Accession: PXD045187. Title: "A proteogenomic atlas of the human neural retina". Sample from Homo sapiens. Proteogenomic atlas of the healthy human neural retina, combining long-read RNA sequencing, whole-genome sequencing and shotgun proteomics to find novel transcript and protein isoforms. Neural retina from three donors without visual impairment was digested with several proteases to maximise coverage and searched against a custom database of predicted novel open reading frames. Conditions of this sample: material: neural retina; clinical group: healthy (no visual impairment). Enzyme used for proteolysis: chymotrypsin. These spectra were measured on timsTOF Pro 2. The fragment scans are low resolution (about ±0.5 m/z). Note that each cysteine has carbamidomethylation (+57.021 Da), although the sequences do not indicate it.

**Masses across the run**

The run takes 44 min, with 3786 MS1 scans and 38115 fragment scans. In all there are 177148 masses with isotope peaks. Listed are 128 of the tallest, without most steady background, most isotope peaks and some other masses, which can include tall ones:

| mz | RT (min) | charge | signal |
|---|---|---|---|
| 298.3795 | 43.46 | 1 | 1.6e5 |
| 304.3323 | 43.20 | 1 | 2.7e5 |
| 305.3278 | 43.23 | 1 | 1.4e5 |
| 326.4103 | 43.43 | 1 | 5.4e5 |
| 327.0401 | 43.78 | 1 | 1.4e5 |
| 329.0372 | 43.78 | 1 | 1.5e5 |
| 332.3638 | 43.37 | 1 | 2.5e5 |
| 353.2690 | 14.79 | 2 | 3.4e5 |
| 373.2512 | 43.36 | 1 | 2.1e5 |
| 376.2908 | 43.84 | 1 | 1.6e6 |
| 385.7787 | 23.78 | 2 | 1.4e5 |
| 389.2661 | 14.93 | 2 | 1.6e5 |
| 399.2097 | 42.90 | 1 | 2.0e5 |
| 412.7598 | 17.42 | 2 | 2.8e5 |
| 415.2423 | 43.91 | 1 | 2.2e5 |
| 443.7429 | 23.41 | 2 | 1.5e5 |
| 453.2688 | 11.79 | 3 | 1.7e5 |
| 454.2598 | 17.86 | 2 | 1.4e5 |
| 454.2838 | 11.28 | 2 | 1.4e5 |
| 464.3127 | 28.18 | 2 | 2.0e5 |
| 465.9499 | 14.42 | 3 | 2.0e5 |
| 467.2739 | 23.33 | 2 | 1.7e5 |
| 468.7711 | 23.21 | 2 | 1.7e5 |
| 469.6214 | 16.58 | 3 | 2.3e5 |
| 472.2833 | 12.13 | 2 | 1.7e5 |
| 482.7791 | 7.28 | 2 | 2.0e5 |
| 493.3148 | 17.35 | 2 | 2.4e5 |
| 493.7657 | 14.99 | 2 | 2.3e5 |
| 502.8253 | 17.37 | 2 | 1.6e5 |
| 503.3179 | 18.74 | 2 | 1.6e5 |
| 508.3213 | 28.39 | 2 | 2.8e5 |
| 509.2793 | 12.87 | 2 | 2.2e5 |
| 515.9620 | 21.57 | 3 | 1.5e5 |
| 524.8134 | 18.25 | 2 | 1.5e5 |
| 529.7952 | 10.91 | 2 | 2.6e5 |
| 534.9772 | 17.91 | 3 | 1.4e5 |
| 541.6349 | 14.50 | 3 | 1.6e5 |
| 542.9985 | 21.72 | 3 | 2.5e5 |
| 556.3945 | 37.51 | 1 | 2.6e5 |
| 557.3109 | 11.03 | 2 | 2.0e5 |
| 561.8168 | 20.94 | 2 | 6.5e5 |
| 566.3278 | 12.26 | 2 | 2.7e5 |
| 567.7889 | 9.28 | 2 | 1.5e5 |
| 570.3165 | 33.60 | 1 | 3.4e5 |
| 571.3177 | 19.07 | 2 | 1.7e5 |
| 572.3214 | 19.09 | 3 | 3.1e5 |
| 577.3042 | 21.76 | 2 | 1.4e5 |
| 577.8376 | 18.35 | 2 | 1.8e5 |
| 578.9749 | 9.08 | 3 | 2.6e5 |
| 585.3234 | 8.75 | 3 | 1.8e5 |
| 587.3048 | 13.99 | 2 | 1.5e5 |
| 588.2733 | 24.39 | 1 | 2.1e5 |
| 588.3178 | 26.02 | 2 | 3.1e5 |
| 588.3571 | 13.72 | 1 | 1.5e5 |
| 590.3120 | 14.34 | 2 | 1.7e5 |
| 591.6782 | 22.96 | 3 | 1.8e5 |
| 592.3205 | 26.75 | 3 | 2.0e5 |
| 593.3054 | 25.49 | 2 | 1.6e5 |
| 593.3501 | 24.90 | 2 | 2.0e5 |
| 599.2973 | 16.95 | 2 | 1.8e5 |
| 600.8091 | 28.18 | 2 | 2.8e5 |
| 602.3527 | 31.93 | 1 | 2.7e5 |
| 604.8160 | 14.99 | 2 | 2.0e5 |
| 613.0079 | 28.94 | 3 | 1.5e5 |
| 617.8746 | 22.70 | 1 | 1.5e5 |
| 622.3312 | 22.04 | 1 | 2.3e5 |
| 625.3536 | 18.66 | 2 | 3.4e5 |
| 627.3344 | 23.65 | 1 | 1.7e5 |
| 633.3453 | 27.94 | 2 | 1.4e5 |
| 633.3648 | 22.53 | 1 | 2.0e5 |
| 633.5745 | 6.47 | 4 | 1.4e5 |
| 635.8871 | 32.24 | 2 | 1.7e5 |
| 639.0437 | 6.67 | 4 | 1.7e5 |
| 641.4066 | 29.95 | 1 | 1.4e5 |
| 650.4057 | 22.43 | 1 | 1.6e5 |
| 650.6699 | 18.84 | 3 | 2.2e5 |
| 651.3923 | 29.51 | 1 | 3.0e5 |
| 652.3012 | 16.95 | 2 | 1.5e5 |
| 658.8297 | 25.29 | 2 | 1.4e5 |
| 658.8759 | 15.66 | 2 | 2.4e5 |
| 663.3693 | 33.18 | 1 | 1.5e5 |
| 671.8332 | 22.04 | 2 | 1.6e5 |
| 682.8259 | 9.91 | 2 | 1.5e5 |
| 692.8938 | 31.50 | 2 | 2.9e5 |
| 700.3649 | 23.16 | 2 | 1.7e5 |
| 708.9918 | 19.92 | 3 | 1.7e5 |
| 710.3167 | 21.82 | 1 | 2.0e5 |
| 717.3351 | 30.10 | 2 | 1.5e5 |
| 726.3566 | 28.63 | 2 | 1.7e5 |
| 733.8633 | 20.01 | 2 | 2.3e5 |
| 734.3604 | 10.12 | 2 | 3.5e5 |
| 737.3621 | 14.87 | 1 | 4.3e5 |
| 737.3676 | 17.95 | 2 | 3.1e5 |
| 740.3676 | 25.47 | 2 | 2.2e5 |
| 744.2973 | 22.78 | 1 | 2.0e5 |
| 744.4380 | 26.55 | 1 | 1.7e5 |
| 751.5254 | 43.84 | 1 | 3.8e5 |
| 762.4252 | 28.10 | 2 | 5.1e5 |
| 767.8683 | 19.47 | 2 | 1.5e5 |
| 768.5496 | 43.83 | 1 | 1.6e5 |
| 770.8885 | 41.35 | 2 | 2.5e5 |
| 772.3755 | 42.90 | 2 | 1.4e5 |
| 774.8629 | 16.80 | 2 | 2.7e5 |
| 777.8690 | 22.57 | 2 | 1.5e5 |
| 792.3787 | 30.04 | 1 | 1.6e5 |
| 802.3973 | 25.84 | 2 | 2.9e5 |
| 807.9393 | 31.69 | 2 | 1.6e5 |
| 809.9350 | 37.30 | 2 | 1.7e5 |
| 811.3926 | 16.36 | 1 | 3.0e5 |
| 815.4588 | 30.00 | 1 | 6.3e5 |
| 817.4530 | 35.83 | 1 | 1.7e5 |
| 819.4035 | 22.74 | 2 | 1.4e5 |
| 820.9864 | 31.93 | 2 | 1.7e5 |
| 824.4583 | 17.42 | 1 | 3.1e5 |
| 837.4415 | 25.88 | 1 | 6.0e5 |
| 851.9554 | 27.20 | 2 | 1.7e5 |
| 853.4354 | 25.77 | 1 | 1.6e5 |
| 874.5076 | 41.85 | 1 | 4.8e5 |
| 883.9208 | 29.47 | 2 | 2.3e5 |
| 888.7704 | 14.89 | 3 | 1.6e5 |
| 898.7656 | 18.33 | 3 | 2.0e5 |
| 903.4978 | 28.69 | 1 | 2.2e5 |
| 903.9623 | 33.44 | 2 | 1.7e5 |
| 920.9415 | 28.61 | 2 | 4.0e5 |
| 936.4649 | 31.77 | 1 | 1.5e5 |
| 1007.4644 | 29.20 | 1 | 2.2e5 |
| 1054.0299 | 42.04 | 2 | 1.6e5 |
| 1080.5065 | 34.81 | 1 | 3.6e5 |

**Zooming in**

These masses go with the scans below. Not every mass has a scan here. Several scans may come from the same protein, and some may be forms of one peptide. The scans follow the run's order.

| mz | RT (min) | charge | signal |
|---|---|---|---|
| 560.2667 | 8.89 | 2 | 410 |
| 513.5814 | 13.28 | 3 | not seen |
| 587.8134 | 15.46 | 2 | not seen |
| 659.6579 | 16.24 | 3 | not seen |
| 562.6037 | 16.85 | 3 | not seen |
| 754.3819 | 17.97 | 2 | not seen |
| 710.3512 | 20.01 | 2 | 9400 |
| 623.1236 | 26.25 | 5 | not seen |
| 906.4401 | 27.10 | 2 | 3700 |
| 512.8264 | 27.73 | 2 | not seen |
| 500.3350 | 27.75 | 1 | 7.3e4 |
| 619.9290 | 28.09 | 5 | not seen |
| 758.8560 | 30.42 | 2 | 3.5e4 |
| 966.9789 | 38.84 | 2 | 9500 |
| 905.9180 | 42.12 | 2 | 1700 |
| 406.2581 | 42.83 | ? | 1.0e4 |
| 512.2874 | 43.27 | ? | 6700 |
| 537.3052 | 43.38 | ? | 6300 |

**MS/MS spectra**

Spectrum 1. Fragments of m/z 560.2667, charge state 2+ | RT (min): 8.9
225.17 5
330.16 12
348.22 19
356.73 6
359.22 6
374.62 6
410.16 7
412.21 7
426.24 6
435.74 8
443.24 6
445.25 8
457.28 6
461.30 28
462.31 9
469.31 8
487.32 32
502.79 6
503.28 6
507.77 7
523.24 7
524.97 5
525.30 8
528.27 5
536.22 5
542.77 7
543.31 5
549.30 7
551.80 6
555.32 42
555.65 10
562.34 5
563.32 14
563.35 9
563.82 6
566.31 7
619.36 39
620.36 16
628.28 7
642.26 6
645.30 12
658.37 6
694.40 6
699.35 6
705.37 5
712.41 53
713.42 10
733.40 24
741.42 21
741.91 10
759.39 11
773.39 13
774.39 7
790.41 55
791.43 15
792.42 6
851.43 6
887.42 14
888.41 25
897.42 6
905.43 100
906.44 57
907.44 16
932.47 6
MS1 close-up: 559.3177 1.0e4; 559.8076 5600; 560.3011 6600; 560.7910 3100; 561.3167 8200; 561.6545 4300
What each peak is:
* 348.22 = y3
* 461.30 = y4
* 562.34 = y5
* 619.36 = y6
* 733.40 = y7
* 790.41 = y8
* 905.43 = y9
* 502.79 = y10^2
* 330.16 = b3
* 443.24 = y4-18
* 773.39 = y8-17
* 887.42 = y9-18
* 888.41 = y9-17
* 642.26 = b7-17
* 359.22 = a4
* 462.31 = y4 13C
* 620.36 = y6 13C
* 774.39 = y8-17 13C
* 791.43 = y8 13C
* 906.44 = y9 13C
Suggested sequence: DVDGNGTISKN
Chance of being right: 0.99

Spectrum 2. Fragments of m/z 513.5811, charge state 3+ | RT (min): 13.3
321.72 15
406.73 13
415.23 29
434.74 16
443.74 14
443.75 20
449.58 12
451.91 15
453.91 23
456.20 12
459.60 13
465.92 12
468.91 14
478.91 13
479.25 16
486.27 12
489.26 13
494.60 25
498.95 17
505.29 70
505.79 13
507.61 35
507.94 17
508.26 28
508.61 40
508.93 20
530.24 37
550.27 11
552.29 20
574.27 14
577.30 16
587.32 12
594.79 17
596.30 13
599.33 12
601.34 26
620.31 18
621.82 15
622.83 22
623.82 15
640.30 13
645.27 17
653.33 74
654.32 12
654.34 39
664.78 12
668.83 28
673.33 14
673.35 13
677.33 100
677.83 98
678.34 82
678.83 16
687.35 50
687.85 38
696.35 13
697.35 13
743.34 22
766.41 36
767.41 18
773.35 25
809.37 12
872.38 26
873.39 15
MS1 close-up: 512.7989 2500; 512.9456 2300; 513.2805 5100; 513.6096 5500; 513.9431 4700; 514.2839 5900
What each peak is:
* 552.29 = y4
* 653.33 = y5
* 766.41 = y6
* 505.29 = y8^2
* 620.31 = y10^2
* 677.33 = y11^2
* 415.23 = b4
* 530.24 = b5
* 645.27 = b6
* 773.35 = b7
* 443.75 = b8^2
* 622.83 = b11^2
* 687.35 = b12^2
* 507.61 = precursor-18^3
* 654.32 = y5 13C
* 767.41 = y6 13C
Suggested sequence: GKNDDDKLTEKEF
Chance of being right: 0.99

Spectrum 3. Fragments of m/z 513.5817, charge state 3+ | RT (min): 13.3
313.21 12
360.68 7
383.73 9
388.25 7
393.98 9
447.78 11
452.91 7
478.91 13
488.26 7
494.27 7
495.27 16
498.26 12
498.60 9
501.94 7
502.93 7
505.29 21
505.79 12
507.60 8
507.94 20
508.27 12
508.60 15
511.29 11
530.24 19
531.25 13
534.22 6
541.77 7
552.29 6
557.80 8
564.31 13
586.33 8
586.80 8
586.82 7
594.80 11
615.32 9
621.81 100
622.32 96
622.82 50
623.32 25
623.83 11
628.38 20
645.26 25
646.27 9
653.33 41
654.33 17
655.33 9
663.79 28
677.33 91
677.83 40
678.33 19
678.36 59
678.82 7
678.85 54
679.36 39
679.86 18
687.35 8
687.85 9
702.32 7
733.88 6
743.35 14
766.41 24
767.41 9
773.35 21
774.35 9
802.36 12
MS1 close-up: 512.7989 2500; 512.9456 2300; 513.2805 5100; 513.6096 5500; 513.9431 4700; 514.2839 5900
Same precursor as scan 2 and at about the same time. Recurring here: that scan's b6, b7, b12^2, y4, y5, y6, y8^2 and y11^2.
What each peak is:
* 552.29 = y4
* 653.33 = y5
* 766.41 = y6
* 383.73 = y6^2
* 447.78 = y7^2
* 505.29 = y8^2
* 677.33 = y11^2
* 530.24 = b5
* 645.26 = b6
* 773.35 = b7
* 494.27 = b9^2
* 687.35 = b12^2
* 534.22 = y4-18
* 507.94 = precursor-18^3
* 646.27 = b6 13C
* 654.33 = y5 13C
* 767.41 = y6 13C
* 774.35 = b7 13C
Suggested sequence: GKNDDDKLTEKEF
Chance of being right: 0.99

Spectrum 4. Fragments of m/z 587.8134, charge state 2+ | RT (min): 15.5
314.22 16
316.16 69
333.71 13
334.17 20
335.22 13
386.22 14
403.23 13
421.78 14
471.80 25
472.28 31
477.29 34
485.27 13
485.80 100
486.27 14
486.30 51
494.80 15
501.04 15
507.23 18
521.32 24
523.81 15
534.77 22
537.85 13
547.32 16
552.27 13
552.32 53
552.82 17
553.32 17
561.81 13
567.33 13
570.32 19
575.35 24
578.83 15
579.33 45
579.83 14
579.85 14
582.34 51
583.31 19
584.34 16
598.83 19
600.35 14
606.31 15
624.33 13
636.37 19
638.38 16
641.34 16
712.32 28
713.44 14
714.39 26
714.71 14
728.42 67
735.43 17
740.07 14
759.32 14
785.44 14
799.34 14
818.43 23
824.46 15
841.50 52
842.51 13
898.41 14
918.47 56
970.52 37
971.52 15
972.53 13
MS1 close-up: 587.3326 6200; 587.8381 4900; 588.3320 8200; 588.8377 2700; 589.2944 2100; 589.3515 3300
What each peak is:
* 334.17 = y2
* 575.35 = y4
* 918.47 = y7
* 523.81 = y8^2
* 552.32 = y9^2
* 472.28 = b5
* 600.35 = b6
* 728.42 = b7
* 841.50 = b8
* 970.52 = b9
* 485.80 = b9^2
* 316.16 = y2-18
* 582.34 = b6-18
* 824.46 = b8-17
* 578.83 = precursor-18^2
* 842.51 = b8 13C
* 971.52 = b9 13C
Suggested sequence: AGKTNQKLEW
Chance of being right: 0.99

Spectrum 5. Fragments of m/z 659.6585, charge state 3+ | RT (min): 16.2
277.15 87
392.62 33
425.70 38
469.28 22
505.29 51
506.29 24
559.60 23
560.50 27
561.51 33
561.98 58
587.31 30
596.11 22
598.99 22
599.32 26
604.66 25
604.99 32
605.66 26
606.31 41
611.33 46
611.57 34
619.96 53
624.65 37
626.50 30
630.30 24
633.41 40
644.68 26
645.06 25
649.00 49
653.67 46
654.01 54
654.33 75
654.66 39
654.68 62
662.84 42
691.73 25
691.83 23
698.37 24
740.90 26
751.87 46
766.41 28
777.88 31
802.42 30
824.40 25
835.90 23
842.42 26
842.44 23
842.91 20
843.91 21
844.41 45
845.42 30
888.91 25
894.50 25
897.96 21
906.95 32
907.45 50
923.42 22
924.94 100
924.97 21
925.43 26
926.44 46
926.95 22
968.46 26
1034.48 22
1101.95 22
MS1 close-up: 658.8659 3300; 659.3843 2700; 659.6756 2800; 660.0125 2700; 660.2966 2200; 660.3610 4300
Compared with scan 3, this peptide measures about 438.23 Da heavier. Shared peaks include scan 3's y6 and y8^2. Shifted by that mass: that scan's b5 to 968.46 (b8 here).
What each peak is:
* 766.41 = y6
* 894.50 = y7
* 505.29 = y8^2
* 924.94 = y15^2
* 968.46 = b8
* 606.31 = b10^2
* 662.84 = b11^2
* 777.88 = b13^2
Suggested sequence: KYFGKNDDDKLTEKEF
Chance of being right: 0.98

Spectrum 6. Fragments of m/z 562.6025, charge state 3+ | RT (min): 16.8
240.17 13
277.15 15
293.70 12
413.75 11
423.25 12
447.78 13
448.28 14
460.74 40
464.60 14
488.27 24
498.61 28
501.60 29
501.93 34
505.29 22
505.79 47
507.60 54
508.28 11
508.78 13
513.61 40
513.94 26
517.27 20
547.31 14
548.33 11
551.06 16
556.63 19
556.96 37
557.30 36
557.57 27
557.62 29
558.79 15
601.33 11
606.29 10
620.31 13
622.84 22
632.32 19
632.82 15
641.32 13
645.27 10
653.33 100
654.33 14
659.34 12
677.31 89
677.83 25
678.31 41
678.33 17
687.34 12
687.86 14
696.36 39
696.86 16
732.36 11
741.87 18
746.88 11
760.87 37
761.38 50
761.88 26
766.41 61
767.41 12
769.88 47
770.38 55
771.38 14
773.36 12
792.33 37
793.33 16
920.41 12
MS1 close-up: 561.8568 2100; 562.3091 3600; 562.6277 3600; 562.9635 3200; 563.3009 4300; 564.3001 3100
Compared with scan 3, the neutral mass is about 147.06 Da heavier. The peaks in common include that scan's y5, y6, y7^2 and y8^2. Shifted by that mass, divided by the ion's charge: that scan's b6 to 792.33 (b7 here), b7 to 920.41 (b8 here), b12^2 to 760.87 (b13^2 here).
What each peak is:
* 423.25 = y3
* 653.33 = y5
* 766.41 = y6
* 447.78 = y7^2
* 505.29 = y8^2
* 620.31 = y10^2
* 769.88 = y13^2
* 513.61 = y13^3
* 792.33 = b7
* 920.41 = b8
* 460.74 = b8^2
* 517.27 = b9^2
* 632.32 = b11^2
* 696.36 = b12^2
* 760.87 = b13^2
* 659.34 = b6-18
* 677.31 = b6 or y11^2
* 556.96 = precursor-18^3
* 654.33 = y5 13C
* 767.41 = y6 13C
* 793.33 = b7 13C
Suggested sequence: FGKNDDDKLTEKEF
Chance of being right: 0.99

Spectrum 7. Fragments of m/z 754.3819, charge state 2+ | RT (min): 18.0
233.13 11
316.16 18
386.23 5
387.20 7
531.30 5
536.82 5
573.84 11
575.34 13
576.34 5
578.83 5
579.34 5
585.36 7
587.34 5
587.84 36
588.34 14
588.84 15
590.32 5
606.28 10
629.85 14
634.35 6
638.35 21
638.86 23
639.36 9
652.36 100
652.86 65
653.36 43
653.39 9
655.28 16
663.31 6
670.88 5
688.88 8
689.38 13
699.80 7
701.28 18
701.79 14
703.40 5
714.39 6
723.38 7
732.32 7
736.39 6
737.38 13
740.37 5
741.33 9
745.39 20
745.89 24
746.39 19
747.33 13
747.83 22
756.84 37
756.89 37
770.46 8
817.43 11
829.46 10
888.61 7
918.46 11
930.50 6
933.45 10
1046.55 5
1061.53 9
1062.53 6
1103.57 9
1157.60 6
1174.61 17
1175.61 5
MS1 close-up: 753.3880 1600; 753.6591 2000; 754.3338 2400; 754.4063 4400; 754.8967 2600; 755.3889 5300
Compared with scan 4, the neutral mass is about 333.14 Da heavier. Shared peaks include that scan's y4 and y7. Shifted by that mass, divided by the ion's charge: scan 4's b6 to 933.45 (b9 here), b7 to 1061.53 (b10 here), b9^2 to 652.36 (b12^2 here).
What each peak is:
* 575.34 = y4
* 703.40 = y5
* 817.43 = y6
* 918.46 = y7
* 1046.55 = y8
* 1103.57 = y9
* 638.35 = y11^2
* 688.88 = y12^2
* 233.13 = b2
* 590.32 = b6
* 933.45 = b9
* 1061.53 = b10
* 652.36 = b12^2
* 387.20 = b4-18
* 663.31 = a7
* 316.16 = b3-18 or y2-18
* 587.84 = y10^2 or b11^2
* 1174.61 = y10 or b11
* 745.39 = precursor-18^2
* 576.34 = y4 13C
* 1062.53 = b10 13C
Suggested sequence: MTTAGKTNQKLEW
Chance of being right: 0.99

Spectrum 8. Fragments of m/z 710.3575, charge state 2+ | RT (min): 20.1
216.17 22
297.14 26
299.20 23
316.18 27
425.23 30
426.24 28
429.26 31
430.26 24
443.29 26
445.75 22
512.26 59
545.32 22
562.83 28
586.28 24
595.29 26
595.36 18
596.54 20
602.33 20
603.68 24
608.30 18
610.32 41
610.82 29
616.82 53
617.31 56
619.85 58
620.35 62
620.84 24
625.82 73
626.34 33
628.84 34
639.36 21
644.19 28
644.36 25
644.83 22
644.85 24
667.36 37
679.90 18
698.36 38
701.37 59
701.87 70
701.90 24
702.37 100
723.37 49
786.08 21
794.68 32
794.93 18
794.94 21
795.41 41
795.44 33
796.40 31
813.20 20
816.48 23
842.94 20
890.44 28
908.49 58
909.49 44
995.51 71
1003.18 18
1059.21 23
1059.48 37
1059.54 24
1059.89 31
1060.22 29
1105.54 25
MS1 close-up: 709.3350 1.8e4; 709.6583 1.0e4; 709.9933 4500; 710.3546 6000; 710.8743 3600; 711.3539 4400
What each peak is:
* 297.14 = y2
* 425.23 = y3
* 512.26 = y4
* 890.44 = y7
* 610.32 = y10^2
* 316.18 = b3
* 429.26 = b4
* 667.36 = b6
* 795.41 = b7
* 908.49 = b8
* 995.51 = b9
* 619.85 = b11^2
* 608.30 = y5-17
* 1105.54 = b10-18
* 639.36 = a6
* 701.37 = precursor-18^2
Suggested sequence: LSDLTHQISKDY
Chance of being right: 0.99

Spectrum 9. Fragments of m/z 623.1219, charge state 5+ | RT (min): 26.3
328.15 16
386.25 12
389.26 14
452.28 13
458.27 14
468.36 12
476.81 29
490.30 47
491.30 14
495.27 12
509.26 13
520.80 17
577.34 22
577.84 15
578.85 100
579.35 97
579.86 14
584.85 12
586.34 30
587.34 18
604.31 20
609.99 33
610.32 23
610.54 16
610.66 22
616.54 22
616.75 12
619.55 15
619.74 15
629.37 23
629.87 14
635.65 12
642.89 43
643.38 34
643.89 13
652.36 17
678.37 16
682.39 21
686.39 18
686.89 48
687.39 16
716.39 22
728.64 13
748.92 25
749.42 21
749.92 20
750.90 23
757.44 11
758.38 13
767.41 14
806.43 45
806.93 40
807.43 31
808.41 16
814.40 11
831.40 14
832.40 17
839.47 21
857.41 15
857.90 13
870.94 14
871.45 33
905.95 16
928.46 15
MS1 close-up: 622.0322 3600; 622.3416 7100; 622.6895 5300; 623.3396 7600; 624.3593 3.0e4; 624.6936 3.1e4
What each peak is:
* 578.85 = y9^2
* 609.99 = y15^3
* 389.26 = b3
* 490.30 = b4
* 716.39 = b6
* 831.40 = b7
* 586.34 = b10^2
* 642.89 = b11^2
* 748.92 = b13^2
* 806.43 = b14^2
* 870.94 = b15^2
* 814.40 = b7-17
* 629.37 = y5-17 or y10^2
* 491.30 = b4 13C
Suggested sequence: KM[Oxidation]ITPEDVKLLPDDENTPEKRAEKIW
Chance of being right: 0.99

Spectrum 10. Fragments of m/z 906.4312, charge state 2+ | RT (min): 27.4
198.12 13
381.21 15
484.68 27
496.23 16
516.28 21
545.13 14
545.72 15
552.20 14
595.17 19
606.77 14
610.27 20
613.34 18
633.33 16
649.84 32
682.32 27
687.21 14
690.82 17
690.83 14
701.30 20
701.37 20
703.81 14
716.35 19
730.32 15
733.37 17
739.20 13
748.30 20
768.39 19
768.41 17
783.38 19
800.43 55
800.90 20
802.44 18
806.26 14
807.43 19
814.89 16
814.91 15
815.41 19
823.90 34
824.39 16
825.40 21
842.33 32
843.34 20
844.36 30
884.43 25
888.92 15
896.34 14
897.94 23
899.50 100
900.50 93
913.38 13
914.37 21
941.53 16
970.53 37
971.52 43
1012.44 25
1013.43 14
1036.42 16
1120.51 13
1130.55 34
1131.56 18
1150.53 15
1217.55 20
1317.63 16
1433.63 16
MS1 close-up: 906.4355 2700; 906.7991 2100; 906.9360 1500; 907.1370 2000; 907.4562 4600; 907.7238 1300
What each peak is:
* 381.21 = y3
* 496.23 = y4
* 595.17 = y5
* 682.32 = y6
* 842.33 = y7
* 913.38 = y8
* 1012.44 = y9
* 701.37 = b6
* 800.43 = b7
* 899.50 = b8
* 970.53 = b9
* 1130.55 = b10
* 1217.55 = b11
* 716.35 = b13^2
* 823.90 = b15^2
* 896.34 = y8-17
* 783.38 = b7-17
* 843.34 = y7 13C
* 1013.43 = y9 13C
* 1131.56 = b10 13C
Suggested sequence: RSINTEVVACSVDSQF
Chance of being right: 0.99

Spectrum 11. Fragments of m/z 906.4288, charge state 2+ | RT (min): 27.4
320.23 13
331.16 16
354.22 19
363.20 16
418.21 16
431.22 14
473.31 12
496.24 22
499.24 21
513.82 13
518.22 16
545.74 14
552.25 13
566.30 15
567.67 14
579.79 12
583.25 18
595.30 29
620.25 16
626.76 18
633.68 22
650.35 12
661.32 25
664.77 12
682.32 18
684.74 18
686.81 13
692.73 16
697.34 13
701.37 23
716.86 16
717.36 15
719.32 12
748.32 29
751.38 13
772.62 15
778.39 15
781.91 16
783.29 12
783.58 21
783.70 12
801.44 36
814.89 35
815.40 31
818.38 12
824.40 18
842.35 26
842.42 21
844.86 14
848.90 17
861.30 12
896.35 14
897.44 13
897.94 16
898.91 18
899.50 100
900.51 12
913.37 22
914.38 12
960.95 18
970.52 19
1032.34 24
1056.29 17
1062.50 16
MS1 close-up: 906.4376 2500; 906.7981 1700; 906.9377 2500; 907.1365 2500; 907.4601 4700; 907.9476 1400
Same precursor as scan 10 and at about the same time. Recurring here: that scan's b6, b8, b9, y4, y5, y6, y7 and y8.
What each peak is:
* 496.24 = y4
* 595.30 = y5
* 682.32 = y6
* 842.35 = y7
* 913.37 = y8
* 701.37 = b6
* 899.50 = b8
* 970.52 = b9
* 363.20 = y3-18
* 896.35 = y8-17
* 814.89 = b15-18^2
* 900.51 = b8 13C
* 914.38 = y8 13C
Suggested sequence: RSINTEVVACSVDSQF
Chance of being right: 0.90

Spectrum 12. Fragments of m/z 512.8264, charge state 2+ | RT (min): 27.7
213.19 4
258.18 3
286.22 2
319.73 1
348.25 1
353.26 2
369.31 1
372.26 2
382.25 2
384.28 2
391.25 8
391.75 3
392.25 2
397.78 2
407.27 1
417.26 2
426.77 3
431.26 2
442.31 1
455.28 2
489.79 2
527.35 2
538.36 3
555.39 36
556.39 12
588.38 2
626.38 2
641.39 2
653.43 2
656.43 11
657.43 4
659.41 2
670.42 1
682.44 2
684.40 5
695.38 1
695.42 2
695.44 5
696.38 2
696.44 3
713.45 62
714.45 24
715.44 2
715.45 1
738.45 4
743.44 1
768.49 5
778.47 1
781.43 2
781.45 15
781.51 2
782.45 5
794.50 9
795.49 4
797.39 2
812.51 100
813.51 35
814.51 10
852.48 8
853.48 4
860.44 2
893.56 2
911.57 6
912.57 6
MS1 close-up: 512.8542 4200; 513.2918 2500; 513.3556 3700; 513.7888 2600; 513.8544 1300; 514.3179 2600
What each peak is:
* 555.39 = y5
* 656.43 = y6
* 713.45 = y7
* 812.51 = y8
* 911.57 = y9
* 213.19 = b2
* 538.36 = y5-17
* 695.44 = y7-18
* 794.50 = y8-18
* 556.39 = y5 13C
* 657.43 = y6 13C
* 714.45 = y7 13C
* 813.51 = y8 13C
Suggested sequence: IVVGTPGRIL
Chance of being right: 0.99

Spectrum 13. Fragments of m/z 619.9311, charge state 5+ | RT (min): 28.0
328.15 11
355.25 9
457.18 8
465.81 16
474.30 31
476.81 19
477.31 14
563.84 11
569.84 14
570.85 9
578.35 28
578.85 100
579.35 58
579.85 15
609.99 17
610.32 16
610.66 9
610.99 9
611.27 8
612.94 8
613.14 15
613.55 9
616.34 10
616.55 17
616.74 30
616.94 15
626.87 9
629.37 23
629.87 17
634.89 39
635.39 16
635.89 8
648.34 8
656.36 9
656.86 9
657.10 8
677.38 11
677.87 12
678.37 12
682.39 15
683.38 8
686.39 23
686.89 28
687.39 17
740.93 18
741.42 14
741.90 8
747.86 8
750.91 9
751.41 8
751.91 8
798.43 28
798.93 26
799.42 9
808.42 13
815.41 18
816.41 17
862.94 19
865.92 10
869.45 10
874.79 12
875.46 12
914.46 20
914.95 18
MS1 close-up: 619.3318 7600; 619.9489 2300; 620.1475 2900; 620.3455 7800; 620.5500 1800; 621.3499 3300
Against scan 9, the neutral mass is about 15.95 Da lighter. Moved by the same mass, divided by the ion's charge: scan 9's b4 to 474.30, b7 to 815.41, b11^2 to 634.89, b13^2 to 740.93, b15^2 to 862.94.
What each peak is:
* 808.42 = y13^2
* 865.92 = y14^2
* 474.30 = b4
* 815.41 = b7
* 634.89 = b11^2
* 740.93 = b13^2
* 862.94 = b15^2
* 355.25 = b3-18
* 682.39 = b6-18
* 629.37 = y5-17 or y10^2
* 798.43 = b14^2 or b7-17
* 914.46 = b8 or y15^2
* 616.55 = precursor-18^5
* 683.38 = b6-18 13C
Suggested sequence: KMITPEDVKLLPDDENTPEKRAEKIW
Chance of being right: 0.90

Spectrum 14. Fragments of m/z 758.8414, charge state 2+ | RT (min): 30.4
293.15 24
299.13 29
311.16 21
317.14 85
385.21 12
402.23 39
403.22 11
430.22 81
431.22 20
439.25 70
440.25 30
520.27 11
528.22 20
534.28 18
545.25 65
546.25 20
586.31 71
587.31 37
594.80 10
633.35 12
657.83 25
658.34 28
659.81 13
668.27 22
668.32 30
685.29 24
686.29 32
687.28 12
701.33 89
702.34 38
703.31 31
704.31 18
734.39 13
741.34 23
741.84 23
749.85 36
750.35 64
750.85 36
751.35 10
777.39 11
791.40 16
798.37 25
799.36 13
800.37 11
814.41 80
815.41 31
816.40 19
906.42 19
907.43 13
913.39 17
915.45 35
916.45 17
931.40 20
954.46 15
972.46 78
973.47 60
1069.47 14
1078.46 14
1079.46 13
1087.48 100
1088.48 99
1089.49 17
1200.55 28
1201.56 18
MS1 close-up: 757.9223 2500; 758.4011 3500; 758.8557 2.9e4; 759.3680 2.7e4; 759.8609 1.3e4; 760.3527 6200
What each peak is:
* 311.16 = y2
* 439.25 = y3
* 586.31 = y4
* 701.33 = y5
* 814.41 = y6
* 915.45 = y7
* 972.46 = y8
* 1087.48 = y9
* 1200.55 = y10
* 657.83 = y11^2
* 317.14 = b3
* 430.22 = b4
* 545.25 = b5
* 931.40 = b9
* 1078.46 = b10
* 668.32 = b12^2
* 293.15 = y2-18
* 954.46 = y8-18
* 1069.47 = y9-18
* 299.13 = b3-18
* 528.22 = b5-17
* 685.29 = b7-18
* 686.29 = b7-17
* 798.37 = b8-18
* 913.39 = b9-18
* 402.23 = a4
* 749.85 = precursor-18^2
* 431.22 = b4 13C
* 546.25 = b5 13C
* 687.28 = b7-17 13C
* 702.34 = y5 13C
* 815.41 = y6 13C
* 916.45 = y7 13C
* 973.47 = y8 13C
* 1201.56 = y10 13C
Suggested sequence: DSNLDGTLDFKEY
Chance of being right: 0.99

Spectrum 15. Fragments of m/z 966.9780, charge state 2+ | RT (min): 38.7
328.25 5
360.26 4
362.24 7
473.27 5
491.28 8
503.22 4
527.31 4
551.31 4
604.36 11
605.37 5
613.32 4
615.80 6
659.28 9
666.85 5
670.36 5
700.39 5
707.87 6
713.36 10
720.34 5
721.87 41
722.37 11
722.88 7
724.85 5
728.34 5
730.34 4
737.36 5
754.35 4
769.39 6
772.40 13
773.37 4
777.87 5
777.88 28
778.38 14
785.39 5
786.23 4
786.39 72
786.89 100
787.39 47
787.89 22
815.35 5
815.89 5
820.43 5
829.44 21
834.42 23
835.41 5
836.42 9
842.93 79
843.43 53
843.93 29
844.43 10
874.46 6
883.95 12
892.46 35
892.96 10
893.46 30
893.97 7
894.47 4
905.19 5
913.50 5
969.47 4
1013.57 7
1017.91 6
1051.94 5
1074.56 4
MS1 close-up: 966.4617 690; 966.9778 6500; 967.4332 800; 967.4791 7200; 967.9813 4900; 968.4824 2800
What each peak is:
* 362.24 = y3
* 491.28 = y4
* 604.36 = y5
* 1074.56 = y9
* 659.28 = b7
* 772.40 = b8
* 721.87 = b14^2
* 786.39 = b15^2
* 842.93 = b16^2
* 892.46 = b17^2
* 754.35 = b8-18
* 969.47 = b10-18
* 605.37 = y5 13C
* 773.37 = b8 13C
Suggested sequence: DVDGNGTISKNEVLEIVM
Chance of being right: 0.99

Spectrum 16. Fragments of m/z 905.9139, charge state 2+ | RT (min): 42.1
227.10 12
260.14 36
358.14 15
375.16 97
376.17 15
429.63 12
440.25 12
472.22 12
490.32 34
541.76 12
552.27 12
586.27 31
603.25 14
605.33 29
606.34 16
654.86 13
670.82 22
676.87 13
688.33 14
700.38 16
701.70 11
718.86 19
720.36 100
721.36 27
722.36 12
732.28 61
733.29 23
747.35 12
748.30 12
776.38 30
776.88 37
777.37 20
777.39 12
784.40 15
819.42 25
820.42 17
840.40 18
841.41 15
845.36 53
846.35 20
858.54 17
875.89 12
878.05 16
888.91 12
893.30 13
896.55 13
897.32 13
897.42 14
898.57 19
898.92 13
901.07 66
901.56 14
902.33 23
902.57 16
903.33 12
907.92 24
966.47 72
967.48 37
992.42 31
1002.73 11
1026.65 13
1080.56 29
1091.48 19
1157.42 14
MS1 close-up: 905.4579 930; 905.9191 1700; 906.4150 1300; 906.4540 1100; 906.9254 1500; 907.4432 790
What each peak is:
* 490.32 = y4
* 605.33 = y5
* 720.36 = y6
* 819.42 = y7
* 966.47 = y8
* 718.86 = y12^2
* 776.38 = y13^2
* 375.16 = b3
* 472.22 = b4
* 603.25 = b5
* 732.28 = b6
* 845.36 = b7
* 992.42 = b8
* 1091.48 = b9
* 358.14 = b3-17
* 586.27 = b5-17
* 260.14 = b2 or y2
* 840.40 = y14^2 or b14^2
* 376.17 = b3 13C
* 721.36 = y6 13C
* 733.29 = b6 13C
* 846.35 = b7 13C
* 967.48 = y8 13C
Suggested sequence: MQDPMEIFVDDETKL
Chance of being right: 0.99

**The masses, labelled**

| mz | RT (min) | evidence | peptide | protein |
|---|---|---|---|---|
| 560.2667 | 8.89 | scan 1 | DVDGNGTISKN | RCVRN |
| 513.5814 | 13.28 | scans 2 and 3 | GKNDDDKLTEKEF | RCVRN |
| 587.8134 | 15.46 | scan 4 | AGKTNQKLEW | RCVRN |
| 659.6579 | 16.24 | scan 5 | KYFGKNDDDKLTEKEF | RCVRN |
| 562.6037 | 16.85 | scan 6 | FGKNDDDKLTEKEF | RCVRN |
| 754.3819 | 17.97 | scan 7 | MTTAGKTNQKLEW | RCVRN |
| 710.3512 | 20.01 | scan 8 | LSDLTHQISKDY | PRDX4 |
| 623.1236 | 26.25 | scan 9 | KM[Oxidation]ITPEDVKLLPDDENTPEKRAEKIW | RCVRN |
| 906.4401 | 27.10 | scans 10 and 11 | RSINTEVVACSVDSQF | PRDX4 |
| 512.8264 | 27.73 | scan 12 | IVVGTPGRIL | DDX39B |
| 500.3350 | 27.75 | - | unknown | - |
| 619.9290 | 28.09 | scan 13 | KMITPEDVKLLPDDENTPEKRAEKIW | RCVRN |
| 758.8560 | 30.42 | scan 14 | DSNLDGTLDFKEY | RCVRN |
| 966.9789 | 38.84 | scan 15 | DVDGNGTISKNEVLEIVM | RCVRN |
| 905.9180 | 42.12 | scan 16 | MQDPMEIFVDDETKL | DDX39B |
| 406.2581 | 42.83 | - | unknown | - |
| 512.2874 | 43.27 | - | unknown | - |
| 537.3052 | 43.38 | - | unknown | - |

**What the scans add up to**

- Scans 1, 2, 3, 4, 5, 6, 7, 9, 13, 14 and 15: 9 peptides of Recoverin (RCVRN, P35243). These scans cover residues 74-86, 92-104, 110-127 and 131-172 of its 200 residues.
- Scans 8, 10 and 11: 2 peptides of Peroxiredoxin-4 (PRDX4, Q13162). These scans cover residues 139-154 and 177-188 of its 271 residues.
- Scans 12 and 16: 2 peptides of Spliceosome RNA helicase DDX39B (DDX39B, Q13838). These scans cover residues 168-177 and 243-257 of its 428 residues.